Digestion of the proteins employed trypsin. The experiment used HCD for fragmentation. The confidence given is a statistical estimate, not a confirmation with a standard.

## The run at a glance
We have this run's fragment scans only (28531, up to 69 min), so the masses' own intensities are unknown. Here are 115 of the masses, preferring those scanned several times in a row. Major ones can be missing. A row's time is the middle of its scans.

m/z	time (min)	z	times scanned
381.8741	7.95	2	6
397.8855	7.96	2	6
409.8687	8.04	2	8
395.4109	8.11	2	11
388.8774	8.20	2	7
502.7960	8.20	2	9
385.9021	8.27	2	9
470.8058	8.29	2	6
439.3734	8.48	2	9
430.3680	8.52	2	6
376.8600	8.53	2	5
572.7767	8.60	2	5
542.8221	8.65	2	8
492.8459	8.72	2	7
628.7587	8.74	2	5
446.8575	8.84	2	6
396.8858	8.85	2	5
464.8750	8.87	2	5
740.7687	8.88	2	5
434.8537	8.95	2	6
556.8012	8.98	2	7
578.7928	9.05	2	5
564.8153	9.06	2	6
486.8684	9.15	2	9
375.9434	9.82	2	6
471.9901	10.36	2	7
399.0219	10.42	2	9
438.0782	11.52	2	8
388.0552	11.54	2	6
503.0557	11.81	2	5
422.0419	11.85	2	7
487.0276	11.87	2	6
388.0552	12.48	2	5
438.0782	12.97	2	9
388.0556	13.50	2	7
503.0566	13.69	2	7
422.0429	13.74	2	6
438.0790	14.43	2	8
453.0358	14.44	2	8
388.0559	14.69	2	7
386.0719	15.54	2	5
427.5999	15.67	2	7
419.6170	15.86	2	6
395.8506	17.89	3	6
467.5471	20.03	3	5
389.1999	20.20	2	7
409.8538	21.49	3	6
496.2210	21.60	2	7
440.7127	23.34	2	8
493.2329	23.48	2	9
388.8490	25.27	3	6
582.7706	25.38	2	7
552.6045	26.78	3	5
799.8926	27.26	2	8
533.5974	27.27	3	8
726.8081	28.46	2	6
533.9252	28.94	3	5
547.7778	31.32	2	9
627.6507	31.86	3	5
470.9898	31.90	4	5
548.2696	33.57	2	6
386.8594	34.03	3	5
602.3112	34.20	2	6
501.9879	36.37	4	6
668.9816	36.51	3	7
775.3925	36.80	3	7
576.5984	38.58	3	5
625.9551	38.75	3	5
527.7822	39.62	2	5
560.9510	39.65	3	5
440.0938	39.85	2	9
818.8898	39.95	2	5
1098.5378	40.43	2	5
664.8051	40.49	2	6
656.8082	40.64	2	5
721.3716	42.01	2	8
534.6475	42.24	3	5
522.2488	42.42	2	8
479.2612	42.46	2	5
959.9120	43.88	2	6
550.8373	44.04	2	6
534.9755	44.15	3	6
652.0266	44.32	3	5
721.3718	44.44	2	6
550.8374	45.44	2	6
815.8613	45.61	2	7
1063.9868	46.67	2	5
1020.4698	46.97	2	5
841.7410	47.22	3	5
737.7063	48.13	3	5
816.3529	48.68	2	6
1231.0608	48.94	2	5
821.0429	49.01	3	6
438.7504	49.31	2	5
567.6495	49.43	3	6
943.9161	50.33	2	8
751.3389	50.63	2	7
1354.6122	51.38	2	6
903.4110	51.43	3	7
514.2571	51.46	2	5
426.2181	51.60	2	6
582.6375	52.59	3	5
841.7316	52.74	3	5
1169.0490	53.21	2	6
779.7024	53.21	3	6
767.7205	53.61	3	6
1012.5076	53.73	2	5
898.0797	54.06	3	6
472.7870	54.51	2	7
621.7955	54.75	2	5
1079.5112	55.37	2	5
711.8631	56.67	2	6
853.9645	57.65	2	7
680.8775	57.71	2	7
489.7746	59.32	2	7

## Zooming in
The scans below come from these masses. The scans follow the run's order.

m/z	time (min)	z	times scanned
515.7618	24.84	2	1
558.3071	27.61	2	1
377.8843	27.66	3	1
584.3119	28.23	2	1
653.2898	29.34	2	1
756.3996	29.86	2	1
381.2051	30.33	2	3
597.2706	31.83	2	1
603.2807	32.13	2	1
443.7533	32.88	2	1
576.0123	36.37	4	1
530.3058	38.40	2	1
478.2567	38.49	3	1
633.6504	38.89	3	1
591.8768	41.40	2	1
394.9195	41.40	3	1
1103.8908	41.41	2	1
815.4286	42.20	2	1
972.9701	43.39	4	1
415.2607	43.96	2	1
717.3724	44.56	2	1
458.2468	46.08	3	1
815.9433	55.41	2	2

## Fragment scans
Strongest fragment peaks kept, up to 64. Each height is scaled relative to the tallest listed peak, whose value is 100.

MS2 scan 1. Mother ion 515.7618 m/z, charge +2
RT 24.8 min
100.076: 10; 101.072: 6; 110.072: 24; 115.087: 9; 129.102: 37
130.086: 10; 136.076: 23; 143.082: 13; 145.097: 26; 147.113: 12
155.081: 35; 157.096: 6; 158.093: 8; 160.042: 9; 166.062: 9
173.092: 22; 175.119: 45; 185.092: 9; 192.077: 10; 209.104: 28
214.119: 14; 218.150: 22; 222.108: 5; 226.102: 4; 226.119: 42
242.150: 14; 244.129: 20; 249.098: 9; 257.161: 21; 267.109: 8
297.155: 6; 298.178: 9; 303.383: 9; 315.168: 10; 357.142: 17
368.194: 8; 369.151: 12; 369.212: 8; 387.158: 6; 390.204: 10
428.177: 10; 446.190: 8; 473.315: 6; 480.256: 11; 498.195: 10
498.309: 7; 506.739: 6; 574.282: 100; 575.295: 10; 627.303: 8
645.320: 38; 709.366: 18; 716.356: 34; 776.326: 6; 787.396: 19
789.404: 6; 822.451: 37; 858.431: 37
ID: ATAAAAPSGDAK (confident)
Peak identities: internal AA-28 at 115.087; y1-18 at 129.102; y1-17 at 130.086; internal AA at 143.082; a2 at 145.097; y1 at 147.113; b2-18 at 155.081; internal PS-28 at 157.096; b2 at 173.092; internal PS at 185.092; internal AAA at 214.119; y2 at 218.150; b3-18 at 226.119; b3 at 244.129; b4-18 at 297.155; b4 at 315.168; internal PSGD at 357.142; b5-18 at 368.194; internal PSGDA at 428.177; y6 at 574.282; y7-18 at 627.303; y7 at 645.320; y8 at 716.356; y9 at 787.396; y10 at 858.431

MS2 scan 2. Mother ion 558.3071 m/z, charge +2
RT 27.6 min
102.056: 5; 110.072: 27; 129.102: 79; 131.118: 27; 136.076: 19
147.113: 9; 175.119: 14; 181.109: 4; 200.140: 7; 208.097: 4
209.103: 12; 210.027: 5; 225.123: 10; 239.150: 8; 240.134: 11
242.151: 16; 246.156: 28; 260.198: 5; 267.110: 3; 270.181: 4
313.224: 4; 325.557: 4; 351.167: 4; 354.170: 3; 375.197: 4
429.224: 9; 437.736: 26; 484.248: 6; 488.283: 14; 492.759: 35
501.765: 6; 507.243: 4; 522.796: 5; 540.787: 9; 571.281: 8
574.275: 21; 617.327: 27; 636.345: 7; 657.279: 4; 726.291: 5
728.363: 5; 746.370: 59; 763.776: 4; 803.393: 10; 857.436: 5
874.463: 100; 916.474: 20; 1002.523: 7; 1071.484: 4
ID: IQKEELEAR (confident)
Peak identities: imm(E) at 102.056; y1 at 175.119; b2-17 at 225.123; b2 at 242.151; y2 at 246.156; y3 at 375.197; y7-17^2 at 429.224; y7^2 at 437.736; y4 at 488.283; y8-18^2 at 492.759; y8^2 at 501.765; y5 at 617.327; y6-18 at 728.363; y6 at 746.370; y7-17 at 857.436; y7 at 874.463; y8 at 1002.523

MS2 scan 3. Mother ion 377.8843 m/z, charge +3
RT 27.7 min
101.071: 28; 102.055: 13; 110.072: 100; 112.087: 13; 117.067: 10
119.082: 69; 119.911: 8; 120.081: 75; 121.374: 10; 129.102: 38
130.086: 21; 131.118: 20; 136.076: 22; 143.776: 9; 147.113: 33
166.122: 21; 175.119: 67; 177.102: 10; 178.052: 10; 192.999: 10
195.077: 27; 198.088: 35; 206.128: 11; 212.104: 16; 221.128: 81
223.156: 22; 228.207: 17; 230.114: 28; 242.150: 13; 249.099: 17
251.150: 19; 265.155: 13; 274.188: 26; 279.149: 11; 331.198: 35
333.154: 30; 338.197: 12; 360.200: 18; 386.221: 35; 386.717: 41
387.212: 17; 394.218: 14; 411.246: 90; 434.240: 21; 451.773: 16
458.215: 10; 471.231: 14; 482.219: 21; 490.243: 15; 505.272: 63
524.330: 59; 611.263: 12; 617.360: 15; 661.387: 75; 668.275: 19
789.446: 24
ID: TQIQHIHVR (confident)
Peak identities: imm(Q) at 101.071; imm(H) at 110.072; imm(R-17) at 112.087; y1 at 175.119; y3^2 at 206.128; b2-18 at 212.104; b2 at 230.114; y2 at 274.188; y5^2 at 331.198; y6-17^2 at 386.717; y3-17 at 394.218; y3 at 411.246; y7^2 at 451.773; y4 at 524.330; y5 at 661.387; y6 at 789.446

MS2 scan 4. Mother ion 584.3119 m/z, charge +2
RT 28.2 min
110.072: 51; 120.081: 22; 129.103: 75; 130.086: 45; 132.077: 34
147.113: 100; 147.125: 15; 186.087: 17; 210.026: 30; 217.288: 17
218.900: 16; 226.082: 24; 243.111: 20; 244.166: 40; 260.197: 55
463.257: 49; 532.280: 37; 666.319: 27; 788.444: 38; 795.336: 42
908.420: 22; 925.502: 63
ID: NQHENTALLK (leaning)
Peak identities: imm(H) at 110.072; y1-18 at 129.103; y1-17 at 130.086; y1 at 147.113; b2-17 at 226.082; b2 at 243.111; y2 at 260.197; y8^2 at 463.257; y7 at 788.444; b7 at 795.336; b8 at 908.420; y8 at 925.502

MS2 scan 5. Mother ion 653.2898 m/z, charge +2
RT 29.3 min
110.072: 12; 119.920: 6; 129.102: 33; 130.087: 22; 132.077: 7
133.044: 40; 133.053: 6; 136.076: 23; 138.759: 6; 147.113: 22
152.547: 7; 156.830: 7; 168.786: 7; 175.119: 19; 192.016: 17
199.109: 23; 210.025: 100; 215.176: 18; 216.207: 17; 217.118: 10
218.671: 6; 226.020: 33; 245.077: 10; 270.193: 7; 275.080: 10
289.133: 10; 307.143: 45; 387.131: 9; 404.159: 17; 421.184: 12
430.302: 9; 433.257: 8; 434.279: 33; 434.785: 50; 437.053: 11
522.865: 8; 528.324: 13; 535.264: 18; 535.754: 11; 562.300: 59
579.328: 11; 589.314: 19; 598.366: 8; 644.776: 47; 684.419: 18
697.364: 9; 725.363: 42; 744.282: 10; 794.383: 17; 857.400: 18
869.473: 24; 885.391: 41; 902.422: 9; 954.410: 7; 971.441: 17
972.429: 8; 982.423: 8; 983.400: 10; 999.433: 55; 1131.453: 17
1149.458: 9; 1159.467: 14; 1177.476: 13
ID: RLYEYC[Carbamidomethyl]NC[Carbamidomethyl]K (confident)
Peak identities: y1-18 at 129.102; y1-17 at 130.087; imm(C(cam)) at 133.044; imm(Y) at 136.076; y1 at 147.113; b2 at 270.193; y2-18 at 289.133; y2 at 307.143; y3-17 at 404.159; y3 at 421.184; b3 at 433.257; b4 at 562.300; prec-17^2 at 644.776; a5 at 697.364; b5 at 725.363; y5 at 744.282; a6 at 857.400; b6 at 885.391; a7 at 971.441; b7 at 999.433; y8-18 at 1131.453; b8 at 1159.467

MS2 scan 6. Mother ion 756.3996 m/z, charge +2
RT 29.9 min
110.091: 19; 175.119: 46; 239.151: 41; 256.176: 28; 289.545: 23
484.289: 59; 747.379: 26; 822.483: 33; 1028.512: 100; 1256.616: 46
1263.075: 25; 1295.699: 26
ID: VRVEPIQSGGGQER (fairly confident)
Peak identities: y1 at 175.119; b2-17 at 239.151; b2 at 256.176; b4 at 484.289; b7 at 822.483; y10 at 1028.512; y12 at 1256.616

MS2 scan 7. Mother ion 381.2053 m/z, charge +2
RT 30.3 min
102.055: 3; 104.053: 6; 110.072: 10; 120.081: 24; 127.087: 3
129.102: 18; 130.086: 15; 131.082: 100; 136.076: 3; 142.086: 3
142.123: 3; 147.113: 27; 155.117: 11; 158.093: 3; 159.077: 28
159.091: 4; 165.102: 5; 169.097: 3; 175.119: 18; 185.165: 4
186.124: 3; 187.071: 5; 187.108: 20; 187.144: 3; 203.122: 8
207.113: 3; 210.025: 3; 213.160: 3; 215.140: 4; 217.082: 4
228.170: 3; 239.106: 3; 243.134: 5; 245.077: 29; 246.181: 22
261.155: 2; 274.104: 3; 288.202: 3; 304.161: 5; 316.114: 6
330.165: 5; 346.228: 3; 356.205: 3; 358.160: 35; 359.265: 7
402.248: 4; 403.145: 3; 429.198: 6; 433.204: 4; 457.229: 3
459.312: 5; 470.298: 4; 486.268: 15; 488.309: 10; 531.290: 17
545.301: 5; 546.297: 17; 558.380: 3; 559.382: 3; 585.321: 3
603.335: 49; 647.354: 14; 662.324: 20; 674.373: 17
ID: SADELVK (fairly confident)
Peak identities: imm(E) at 102.055; y1-18 at 129.102; y1-17 at 130.086; a2 at 131.082; y1 at 147.113; b2 at 159.077; internal LV-28 at 185.165; internal AD at 187.071; internal LV at 213.160; internal EL-28 at 215.140; internal DE-28 at 217.082; y2-18 at 228.170; internal EL at 243.134; internal DE at 245.077; y2 at 246.181; b3 at 274.104; internal ADE at 316.114; internal DEL at 358.160; y3 at 359.265; b4 at 403.145; internal ADEL at 429.198; internal DELV at 457.229; y4-18 at 470.298; y4 at 488.309; y5-18 at 585.321; y5 at 603.335; y6 at 674.373

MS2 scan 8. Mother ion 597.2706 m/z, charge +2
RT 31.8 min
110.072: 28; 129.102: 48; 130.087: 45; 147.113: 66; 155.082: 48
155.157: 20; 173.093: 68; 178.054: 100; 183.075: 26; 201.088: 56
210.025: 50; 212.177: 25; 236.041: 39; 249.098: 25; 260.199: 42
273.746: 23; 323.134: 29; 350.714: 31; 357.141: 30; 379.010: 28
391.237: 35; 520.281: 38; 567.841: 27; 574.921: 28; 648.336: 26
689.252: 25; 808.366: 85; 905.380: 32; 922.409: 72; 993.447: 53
ID: EAANC[Carbamidomethyl]QEMLK (confident)
Peak identities: y1-18 at 129.102; y1-17 at 130.087; y1 at 147.113; a2 at 173.093; b2-18 at 183.075; b2 at 201.088; y2 at 260.199; y3 at 391.237; y4 at 520.281; y5 at 648.336; y6 at 808.366; y7-17 at 905.380; y7 at 922.409; y8 at 993.447

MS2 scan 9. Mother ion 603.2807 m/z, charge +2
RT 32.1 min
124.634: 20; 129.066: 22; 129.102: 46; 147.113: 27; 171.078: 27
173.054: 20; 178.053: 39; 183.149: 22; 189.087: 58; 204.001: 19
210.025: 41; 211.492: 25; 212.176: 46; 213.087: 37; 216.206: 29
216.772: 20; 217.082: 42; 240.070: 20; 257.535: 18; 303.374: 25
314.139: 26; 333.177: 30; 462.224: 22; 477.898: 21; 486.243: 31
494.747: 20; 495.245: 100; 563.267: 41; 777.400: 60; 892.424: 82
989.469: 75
ID: TDPDTLTEGEK (confident)
Peak identities: y1-18 at 129.102; y1 at 147.113; a2 at 189.087; internal DP at 213.087; b2 at 217.082; y3 at 333.177; y4 at 462.224; y9-18^2 at 486.243; y9^2 at 495.245; y5 at 563.267; y7 at 777.400; y8 at 892.424; y9 at 989.469

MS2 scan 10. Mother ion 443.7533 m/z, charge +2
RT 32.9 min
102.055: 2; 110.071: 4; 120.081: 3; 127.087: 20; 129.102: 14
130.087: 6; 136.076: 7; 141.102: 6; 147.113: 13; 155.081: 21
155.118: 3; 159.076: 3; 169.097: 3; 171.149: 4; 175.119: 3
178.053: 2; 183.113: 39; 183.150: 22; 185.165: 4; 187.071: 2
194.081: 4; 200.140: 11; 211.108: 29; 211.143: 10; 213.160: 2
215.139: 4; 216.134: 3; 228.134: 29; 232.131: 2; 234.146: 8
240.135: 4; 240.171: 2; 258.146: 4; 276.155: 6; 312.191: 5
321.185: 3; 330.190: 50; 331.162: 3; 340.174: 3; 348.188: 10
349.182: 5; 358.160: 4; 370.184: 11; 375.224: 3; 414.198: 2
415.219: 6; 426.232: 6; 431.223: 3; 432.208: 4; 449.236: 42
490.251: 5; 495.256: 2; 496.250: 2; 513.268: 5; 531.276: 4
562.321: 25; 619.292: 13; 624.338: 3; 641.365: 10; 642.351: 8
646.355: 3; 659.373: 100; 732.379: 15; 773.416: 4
ID: LNPLTNSK (confident)
Peak identities: y1-18 at 129.102; y1-17 at 130.087; y1 at 147.113; internal PL-28 at 183.150; a2 at 200.140; b2-17 at 211.108; internal PL at 211.143; internal LT at 215.139; y2-18 at 216.134; b2 at 228.134; y2 at 234.146; internal PLT at 312.191; y6-18^2 at 321.185; y6^2 at 330.190; y3-17 at 331.162; y3 at 348.188; internal NPLT at 426.232; y4-18 at 431.223; y4-17 at 432.208; y4 at 449.236; internal PLTNS at 513.268; y5 at 562.321; y6-18 at 641.365; y6-17 at 642.351; y6 at 659.373; y7 at 773.416
Apparently also in the isolation window: GPIEDVEK, 2+, precursor 443.73. Ions: b2 at 155.081; y2 at 276.155; y3 at 375.224; y4 at 490.251; y5 at 619.292; y6 at 732.379

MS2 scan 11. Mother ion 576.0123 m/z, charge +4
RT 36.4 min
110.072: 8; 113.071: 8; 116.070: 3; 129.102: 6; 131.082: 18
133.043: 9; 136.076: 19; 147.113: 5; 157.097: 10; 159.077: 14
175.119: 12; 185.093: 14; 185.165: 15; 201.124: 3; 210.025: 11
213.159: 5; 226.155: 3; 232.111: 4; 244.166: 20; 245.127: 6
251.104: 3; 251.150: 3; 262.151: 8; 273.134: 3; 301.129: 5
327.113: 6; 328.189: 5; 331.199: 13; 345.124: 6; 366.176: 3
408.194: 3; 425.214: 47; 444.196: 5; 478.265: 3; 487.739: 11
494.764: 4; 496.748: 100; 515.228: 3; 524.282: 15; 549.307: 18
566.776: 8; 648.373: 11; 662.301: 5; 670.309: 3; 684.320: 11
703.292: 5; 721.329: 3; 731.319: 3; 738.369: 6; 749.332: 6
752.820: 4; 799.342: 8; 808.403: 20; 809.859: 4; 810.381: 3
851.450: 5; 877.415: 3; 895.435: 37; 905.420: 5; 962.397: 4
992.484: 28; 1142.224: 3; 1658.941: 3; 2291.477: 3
ID: IVDLHC[Carbamidomethyl]NKEETYDC[Carbamidomethyl]VYSR (confident)
Peak identities: imm(H) at 110.072; imm(C(cam)) at 133.043; imm(Y) at 136.076; y1 at 175.119; a2 at 185.165; b2 at 213.159; y2-17 at 245.127; y2 at 262.151; b3 at 328.189; internal DLH at 366.176; y3-17 at 408.194; y3 at 425.214; y4 at 524.282; b11^2 at 670.309; y5 at 684.320; b6 at 738.369; y6 at 799.342; y7 at 962.397
Apparently also in the isolation window: GTPSC[Carbamidomethyl]VAFSPK, 2+, precursor 575.78. Ions: y1 at 147.113; b2 at 159.077; y2 at 244.166; y3 at 331.199; y4 at 478.265; y5 at 549.307; y6 at 648.373; y7 at 808.403; y8 at 895.435; y9 at 992.484

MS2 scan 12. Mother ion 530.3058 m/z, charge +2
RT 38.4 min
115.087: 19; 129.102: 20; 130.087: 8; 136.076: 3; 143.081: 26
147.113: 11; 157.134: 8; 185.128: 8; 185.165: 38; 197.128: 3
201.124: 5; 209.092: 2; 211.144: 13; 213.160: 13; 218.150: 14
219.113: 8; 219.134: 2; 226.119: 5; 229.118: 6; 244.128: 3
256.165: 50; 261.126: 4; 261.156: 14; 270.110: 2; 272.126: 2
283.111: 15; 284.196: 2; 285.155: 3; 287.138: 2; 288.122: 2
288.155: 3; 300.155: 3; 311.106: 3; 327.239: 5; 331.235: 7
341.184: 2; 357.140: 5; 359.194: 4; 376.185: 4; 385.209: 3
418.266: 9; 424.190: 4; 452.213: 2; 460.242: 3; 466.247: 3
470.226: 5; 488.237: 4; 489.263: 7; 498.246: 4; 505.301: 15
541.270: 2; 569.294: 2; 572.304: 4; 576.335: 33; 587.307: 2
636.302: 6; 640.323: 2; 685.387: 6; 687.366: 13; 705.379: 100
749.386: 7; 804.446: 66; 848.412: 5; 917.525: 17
ID: AALVEASSLAK (confident)
Peak identities: a2 at 115.087; y1-18 at 129.102; y1-17 at 130.087; b2 at 143.081; y1 at 147.113; internal AL-28 at 157.134; internal AL at 185.128; internal LV-28 at 185.165; y2-17 at 201.124; internal LV at 213.160; y2 at 218.150; internal VE at 229.118; b3 at 256.165; internal EAS-18 at 270.110; internal ALV at 284.196; internal EAS at 288.122; internal SSL at 288.155; internal VEA at 300.155; y3 at 331.235; internal ASSL at 359.194; y4 at 418.266; y5 at 505.301; y6 at 576.335; y7-18 at 687.366; y7 at 705.379; y8 at 804.446; y9 at 917.525
Apparently also in the isolation window: M[Oxidation]YLM[Oxidation]LDNK, 2+, precursor 530.25. Ions: y2 at 261.156; b2 at 311.106; y3 at 376.185; b3 at 424.190; y5 at 636.302; y6 at 749.386

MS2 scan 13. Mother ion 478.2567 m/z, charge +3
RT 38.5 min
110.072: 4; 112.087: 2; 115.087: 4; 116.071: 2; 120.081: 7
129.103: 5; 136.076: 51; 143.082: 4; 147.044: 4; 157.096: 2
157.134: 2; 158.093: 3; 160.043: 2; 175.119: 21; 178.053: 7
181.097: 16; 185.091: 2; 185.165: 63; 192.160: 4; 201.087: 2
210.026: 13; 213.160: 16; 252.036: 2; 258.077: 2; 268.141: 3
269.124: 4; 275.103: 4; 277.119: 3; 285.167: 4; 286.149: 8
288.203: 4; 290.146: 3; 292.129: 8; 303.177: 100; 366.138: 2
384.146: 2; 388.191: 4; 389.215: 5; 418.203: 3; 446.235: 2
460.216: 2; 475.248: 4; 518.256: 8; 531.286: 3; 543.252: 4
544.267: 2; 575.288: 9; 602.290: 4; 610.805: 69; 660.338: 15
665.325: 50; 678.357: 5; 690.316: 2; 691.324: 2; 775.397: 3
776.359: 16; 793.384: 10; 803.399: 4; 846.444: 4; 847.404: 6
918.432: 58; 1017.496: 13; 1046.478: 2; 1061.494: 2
ID: LVAAERDFIDQR (confident)
Peak identities: imm(R-17) at 112.087; internal AA-28 at 115.087; imm(F) at 120.081; internal AA at 143.082; y1-17 at 158.093; y1 at 175.119; a2 at 185.165; internal AE at 201.087; b2 at 213.160; y2-18 at 285.167; y2-17 at 286.149; y2 at 303.177; y6-18^2 at 388.191; y3 at 418.203; y7^2 at 475.248; y4 at 531.286; y9^2 at 575.288; y10-17^2 at 602.290; y10^2 at 610.805; y11^2 at 660.338; y5 at 678.357; y6-17 at 776.359; y6 at 793.384; y8-17 at 1061.494

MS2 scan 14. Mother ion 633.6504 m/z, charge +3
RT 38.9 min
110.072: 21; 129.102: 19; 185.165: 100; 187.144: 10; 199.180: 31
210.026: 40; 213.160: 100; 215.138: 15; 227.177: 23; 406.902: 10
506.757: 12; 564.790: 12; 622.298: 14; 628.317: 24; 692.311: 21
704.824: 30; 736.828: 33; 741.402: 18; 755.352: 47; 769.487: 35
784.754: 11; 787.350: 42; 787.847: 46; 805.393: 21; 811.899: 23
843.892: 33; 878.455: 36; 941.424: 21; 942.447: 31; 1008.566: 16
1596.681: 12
ID: VLLTGGDDSVHLM[Oxidation]QQGGR (fairly confident)
Peak identities: imm(H) at 110.072; a2 at 185.165; internal LT-28 at 187.144; b2 at 213.160; internal LT at 215.138; y11^2 at 622.298; y6-64 at 628.317; y6 at 692.311; y14-64^2 at 704.824; y14^2 at 736.828; y15-64^2 at 755.352; y15^2 at 787.350; y15^2 isotope at 787.847; y7 at 805.393; y16-64^2 at 811.899; y16^2 at 843.892; y8-64 at 878.455; y8 at 942.447

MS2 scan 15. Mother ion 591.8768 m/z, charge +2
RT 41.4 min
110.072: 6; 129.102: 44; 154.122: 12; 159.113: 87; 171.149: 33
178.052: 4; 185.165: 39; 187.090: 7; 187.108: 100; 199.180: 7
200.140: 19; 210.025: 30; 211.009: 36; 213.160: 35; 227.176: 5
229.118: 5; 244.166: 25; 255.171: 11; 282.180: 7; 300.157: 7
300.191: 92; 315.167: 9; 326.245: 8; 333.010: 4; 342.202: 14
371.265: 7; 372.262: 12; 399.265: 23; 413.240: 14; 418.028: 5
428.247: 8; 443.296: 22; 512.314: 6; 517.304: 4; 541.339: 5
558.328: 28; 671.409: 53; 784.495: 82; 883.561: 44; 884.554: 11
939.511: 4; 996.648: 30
ID: SVLVIIDAKPK (confident)
Peak identities: y1-18 at 129.102; a2 at 159.113; internal VL-28 at 185.165; b2 at 187.108; internal II-28 at 199.180; internal AK at 200.140; internal VL at 213.160; internal II at 227.176; internal ID at 229.118; y2 at 244.166; b3-18 at 282.180; internal IDA at 300.157; b3 at 300.191; internal DAK at 315.167; internal LVI at 326.245; internal IID at 342.202; a4 at 371.265; y3 at 372.262; b4 at 399.265; internal IIDA at 413.240; internal IDAK at 428.247; y4 at 443.296; y5 at 558.328; y6 at 671.409; y7 at 784.495; y8 at 883.561; y9 at 996.648

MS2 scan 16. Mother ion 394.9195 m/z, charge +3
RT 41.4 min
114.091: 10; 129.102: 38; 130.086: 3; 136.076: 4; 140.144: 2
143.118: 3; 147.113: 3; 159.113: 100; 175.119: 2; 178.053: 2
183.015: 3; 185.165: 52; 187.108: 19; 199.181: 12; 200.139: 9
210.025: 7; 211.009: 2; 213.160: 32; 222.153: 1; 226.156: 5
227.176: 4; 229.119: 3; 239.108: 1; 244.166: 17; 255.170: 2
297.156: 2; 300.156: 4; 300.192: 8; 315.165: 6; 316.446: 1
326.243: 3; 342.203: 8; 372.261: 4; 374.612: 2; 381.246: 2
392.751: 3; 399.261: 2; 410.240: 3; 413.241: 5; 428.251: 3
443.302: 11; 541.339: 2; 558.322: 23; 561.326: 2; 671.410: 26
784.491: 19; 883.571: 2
The same neutral mass as scan 15, at another charge and at about the same time. Shared peaks include scan 15's b4, y2, y3, y4, y5, y6, y7 and y8.
ID: SVLVIIDAKPK (confident)
Peak identities: y1-18 at 129.102; y1-17 at 130.086; y1 at 147.113; a2 at 159.113; internal VL-28 at 185.165; b2 at 187.108; internal II-28 at 199.181; internal AK at 200.139; internal VL at 213.160; y4^2 at 222.153; y2-18 at 226.156; internal II at 227.176; internal ID at 229.119; y2 at 244.166; internal IDA at 300.156; b3 at 300.192; internal DAK at 315.165; internal LVI at 326.243; internal IID at 342.203; y3 at 372.261; y7^2 at 392.751; b4 at 399.261; internal IIDA at 413.241; internal IDAK at 428.251; y4 at 443.302; y5 at 558.322; y6 at 671.410; y7 at 784.491; y8 at 883.571

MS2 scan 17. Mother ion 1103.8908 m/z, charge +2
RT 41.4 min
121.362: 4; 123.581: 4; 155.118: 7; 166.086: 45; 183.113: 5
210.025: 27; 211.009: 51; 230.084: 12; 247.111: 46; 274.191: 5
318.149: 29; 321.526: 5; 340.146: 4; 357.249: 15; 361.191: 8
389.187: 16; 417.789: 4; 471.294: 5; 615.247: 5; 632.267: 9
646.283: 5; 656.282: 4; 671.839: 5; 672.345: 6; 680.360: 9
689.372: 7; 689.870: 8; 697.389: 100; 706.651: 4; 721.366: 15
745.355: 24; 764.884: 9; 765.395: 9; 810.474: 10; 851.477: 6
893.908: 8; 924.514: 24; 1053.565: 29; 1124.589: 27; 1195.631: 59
ID: not identified

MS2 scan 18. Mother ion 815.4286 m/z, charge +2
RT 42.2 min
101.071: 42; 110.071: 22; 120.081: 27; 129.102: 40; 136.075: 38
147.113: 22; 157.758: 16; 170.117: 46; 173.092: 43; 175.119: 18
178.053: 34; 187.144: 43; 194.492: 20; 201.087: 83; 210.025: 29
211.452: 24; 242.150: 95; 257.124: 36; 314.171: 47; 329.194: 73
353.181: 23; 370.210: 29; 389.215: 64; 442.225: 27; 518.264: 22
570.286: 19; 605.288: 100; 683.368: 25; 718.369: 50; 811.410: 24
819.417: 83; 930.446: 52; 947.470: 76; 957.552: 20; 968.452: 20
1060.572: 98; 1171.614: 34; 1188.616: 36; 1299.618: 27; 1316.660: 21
ID: AELQQLQTLSENQK (confident)
Peak identities: imm(Q) at 101.071; y1-18 at 129.102; y1 at 147.113; a2 at 173.092; b2 at 201.087; internal LQ at 242.150; internal QQ at 257.124; b3 at 314.171; internal LQQ at 370.210; y3 at 389.215; b4 at 442.225; y4 at 518.264; b5 at 570.286; y5 at 605.288; b6 at 683.368; y6 at 718.369; y7 at 819.417; y8-17 at 930.446; y8 at 947.470; y9 at 1060.572; y10-17 at 1171.614; y10 at 1188.616; y11 at 1316.660

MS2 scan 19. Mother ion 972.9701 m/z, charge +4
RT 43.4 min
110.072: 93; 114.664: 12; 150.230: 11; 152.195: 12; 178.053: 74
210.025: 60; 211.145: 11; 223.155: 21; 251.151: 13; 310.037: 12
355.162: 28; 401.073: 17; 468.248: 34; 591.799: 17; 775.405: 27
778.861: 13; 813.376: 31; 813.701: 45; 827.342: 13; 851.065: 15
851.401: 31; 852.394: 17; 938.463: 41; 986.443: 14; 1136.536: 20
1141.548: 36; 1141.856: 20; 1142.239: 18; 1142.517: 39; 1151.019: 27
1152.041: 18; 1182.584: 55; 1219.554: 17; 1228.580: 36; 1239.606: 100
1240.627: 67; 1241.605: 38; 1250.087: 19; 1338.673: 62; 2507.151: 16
ID: LPEQPQQQQGGGQQQDHDTTVHIVGPFYSVQSAQR (fairly confident)
Peak identities: imm(H) at 110.072; b2 at 211.145; internal HI-28 at 223.155; internal HI at 251.151; internal PEQ at 355.162; b4 at 468.248; y10^2 at 591.799; y7 at 775.405; b22^3 at 813.376; b23^3 at 851.065; b23^3 isotope at 851.401; y8 at 938.463; b21-17^2 at 1142.517; b21^2 at 1151.019; y10 at 1182.584; b22^2 at 1219.554; y11 at 1239.606; y12 at 1338.673

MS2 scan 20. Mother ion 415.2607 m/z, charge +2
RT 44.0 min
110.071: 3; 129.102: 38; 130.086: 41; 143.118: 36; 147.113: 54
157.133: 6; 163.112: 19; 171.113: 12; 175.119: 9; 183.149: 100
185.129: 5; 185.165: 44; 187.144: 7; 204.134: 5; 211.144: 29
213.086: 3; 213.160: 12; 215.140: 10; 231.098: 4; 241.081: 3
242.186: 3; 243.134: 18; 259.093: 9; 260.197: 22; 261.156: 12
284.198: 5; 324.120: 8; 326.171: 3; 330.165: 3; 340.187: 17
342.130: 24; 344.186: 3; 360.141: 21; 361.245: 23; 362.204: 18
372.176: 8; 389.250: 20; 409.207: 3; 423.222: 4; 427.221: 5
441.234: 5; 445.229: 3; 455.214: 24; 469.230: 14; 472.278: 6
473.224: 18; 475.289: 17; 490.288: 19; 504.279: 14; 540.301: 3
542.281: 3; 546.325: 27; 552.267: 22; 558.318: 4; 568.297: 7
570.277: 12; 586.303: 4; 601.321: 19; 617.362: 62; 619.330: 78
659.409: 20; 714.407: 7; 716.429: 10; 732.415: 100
ID: GLLALTGGK (fairly confident)
Peak identities: y1-18 at 129.102; y1-17 at 130.086; a2 at 143.118; y1 at 147.113; b2 at 171.113; y2 at 204.134; y3 at 261.156; b3 at 284.198; y4 at 362.204; y5 at 475.289; y6 at 546.325; y7 at 659.409

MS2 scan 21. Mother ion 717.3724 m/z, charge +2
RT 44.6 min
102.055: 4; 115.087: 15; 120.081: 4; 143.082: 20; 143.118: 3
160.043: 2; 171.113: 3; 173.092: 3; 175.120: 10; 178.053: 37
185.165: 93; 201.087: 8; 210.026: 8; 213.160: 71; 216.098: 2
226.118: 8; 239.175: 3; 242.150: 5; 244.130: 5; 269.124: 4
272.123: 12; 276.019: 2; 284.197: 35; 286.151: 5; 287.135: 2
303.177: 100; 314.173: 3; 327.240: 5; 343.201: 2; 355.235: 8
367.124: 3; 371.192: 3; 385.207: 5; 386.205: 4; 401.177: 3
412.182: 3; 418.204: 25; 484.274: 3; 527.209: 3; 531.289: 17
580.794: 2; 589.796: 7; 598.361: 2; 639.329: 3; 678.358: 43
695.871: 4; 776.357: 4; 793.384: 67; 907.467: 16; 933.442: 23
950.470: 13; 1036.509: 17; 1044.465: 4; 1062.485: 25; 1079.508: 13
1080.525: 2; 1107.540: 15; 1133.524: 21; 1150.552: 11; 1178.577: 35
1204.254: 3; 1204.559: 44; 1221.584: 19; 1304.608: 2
Relative to scan 13, this peptide measures about 0.98 Da heavier. The peaks in common include that scan's b2, y1, y2, y3, y4, y5 and y6.
ID: LVAAER[Deamidated]DFIDQR (fairly confident)
Peak identities: imm(E) at 102.055; internal AA-28 at 115.087; imm(F) at 120.081; internal AA at 143.082; internal VA-28 at 143.118; internal VA at 171.113; internal AE-28 at 173.092; y1 at 175.120; a2 at 185.165; internal AE at 201.087; b2 at 213.160; internal VAA at 242.150; internal ER[Deamidated]-18 at 269.124; internal AAE at 272.123; b3 at 284.197; y2-17 at 286.151; internal ER[Deamidated] at 287.135; y2 at 303.177; a4 at 327.240; b4 at 355.235; internal VAAE at 371.192; y3-17 at 401.177; y3 at 418.204; b5 at 484.274; y4 at 531.289; y5 at 678.358; y6-17 at 776.357; y6 at 793.384; y7-17 at 933.442; y7 at 950.470; y8-17 at 1062.485; y8 at 1079.508; y9-17 at 1133.524; y9 at 1150.552; y10-17 at 1204.559; y10 at 1221.584

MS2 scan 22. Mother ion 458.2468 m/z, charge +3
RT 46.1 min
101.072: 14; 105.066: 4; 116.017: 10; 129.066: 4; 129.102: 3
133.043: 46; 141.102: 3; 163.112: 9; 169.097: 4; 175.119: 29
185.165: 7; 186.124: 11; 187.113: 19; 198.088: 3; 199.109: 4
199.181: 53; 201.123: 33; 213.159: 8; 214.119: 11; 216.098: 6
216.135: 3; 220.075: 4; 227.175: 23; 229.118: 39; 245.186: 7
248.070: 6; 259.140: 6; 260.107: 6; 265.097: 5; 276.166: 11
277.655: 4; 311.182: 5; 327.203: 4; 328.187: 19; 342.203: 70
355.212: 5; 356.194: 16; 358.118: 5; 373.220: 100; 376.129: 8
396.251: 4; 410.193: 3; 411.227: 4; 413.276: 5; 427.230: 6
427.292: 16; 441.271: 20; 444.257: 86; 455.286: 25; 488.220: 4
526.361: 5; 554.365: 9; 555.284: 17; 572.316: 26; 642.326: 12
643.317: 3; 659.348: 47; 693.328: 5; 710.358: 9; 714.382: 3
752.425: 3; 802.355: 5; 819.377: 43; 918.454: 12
ID: LLDLVC[Carbamidomethyl]SQAPTR (confident)
Peak identities: imm(Q) at 101.072; imm(C(cam)) at 133.043; internal AP-28 at 141.102; internal AP at 169.097; y1 at 175.119; internal LV-28 at 185.165; y3^2 at 187.113; internal SQ-18 at 198.088; internal PT at 199.109; a2 at 199.181; internal LD-28 at 201.123; internal LV at 213.159; y4-17^2 at 214.119; internal SQ at 216.098; internal C[Carbamidomethyl]S-28 at 220.075; b2 at 227.175; internal LD at 229.118; internal C[Carbamidomethyl]S at 248.070; y2-17 at 259.140; internal VC[Carbamidomethyl] at 260.107; y2 at 276.166; y5-18^2 at 277.655; internal DLV at 328.187; b3 at 342.203; y3-18 at 355.212; y3-17 at 356.194; internal C[Carbamidomethyl]SQ-18 at 358.118; y3 at 373.220; internal C[Carbamidomethyl]SQ at 376.129; y7^2 at 410.193; y4-17 at 427.230; a4 at 427.292; internal LDLV at 441.271; y4 at 444.257; b4 at 455.286; internal DLVC[Carbamidomethyl] at 488.220; y5-17 at 555.284; y5 at 572.316; y6-17 at 642.326; y6 at 659.348; b6 at 714.382; y7-17 at 802.355; y7 at 819.377; y8 at 918.454

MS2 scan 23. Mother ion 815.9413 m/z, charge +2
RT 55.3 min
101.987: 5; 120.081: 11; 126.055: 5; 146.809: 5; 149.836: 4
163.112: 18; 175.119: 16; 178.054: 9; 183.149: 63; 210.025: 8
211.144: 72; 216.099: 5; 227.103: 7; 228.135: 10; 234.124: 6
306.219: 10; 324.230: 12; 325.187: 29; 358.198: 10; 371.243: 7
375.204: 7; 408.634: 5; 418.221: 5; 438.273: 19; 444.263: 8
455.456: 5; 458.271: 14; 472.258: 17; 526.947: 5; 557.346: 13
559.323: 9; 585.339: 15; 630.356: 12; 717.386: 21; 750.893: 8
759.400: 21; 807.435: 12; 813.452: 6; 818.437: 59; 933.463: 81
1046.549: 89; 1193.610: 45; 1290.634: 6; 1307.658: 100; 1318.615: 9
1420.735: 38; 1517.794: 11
ID: LPINFLDTSATSPVR (confident)
Peak identities: imm(F) at 120.081; y1 at 175.119; a2 at 183.149; b2 at 211.144; internal IN at 228.135; b3-18 at 306.219; b3 at 324.230; internal PIN at 325.187; y3 at 371.243; internal INF at 375.204; b4 at 438.273; y4 at 458.271; internal PINF at 472.258; a5 at 557.346; y5 at 559.323; b5 at 585.339; y6 at 630.356; y7 at 717.386; y14-17^2 at 750.893; y14^2 at 759.400; prec-17^2 at 807.435; b7 at 813.452; y8 at 818.437; y9 at 933.463; y10 at 1046.549; y11 at 1193.610; y12-17 at 1290.634; y12 at 1307.658; y13 at 1420.735; y14 at 1517.794

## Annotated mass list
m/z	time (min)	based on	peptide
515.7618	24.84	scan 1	ATAAAAPSGDAK
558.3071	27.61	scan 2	IQKEELEAR
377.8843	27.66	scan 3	TQIQHIHVR
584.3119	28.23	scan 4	NQHENTALLK (uncertain)
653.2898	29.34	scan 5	RLYEYC[Carbamidomethyl]NC[Carbamidomethyl]K
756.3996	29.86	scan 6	VRVEPIQSGGGQER
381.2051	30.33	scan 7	SADELVK
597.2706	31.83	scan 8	EAANC[Carbamidomethyl]QEMLK
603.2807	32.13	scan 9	TDPDTLTEGEK
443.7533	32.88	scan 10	LNPLTNSK
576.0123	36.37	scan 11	IVDLHC[Carbamidomethyl]NKEETYDC[Carbamidomethyl]VYSR
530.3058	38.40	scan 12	AALVEASSLAK
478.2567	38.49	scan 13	LVAAERDFIDQR
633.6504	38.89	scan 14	VLLTGGDDSVHLM[Oxidation]QQGGR
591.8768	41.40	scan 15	SVLVIIDAKPK
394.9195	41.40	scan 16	SVLVIIDAKPK
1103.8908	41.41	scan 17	unknown
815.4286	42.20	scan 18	AELQQLQTLSENQK
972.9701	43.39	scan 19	LPEQPQQQQGGGQQQDHDTTVHIVGPFYSVQSAQR
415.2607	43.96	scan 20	GLLALTGGK
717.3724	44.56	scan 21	LVAAER[Deamidated]DFIDQR
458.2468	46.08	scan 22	LLDLVC[Carbamidomethyl]SQAPTR
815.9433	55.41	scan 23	LPINFLDTSATSPVR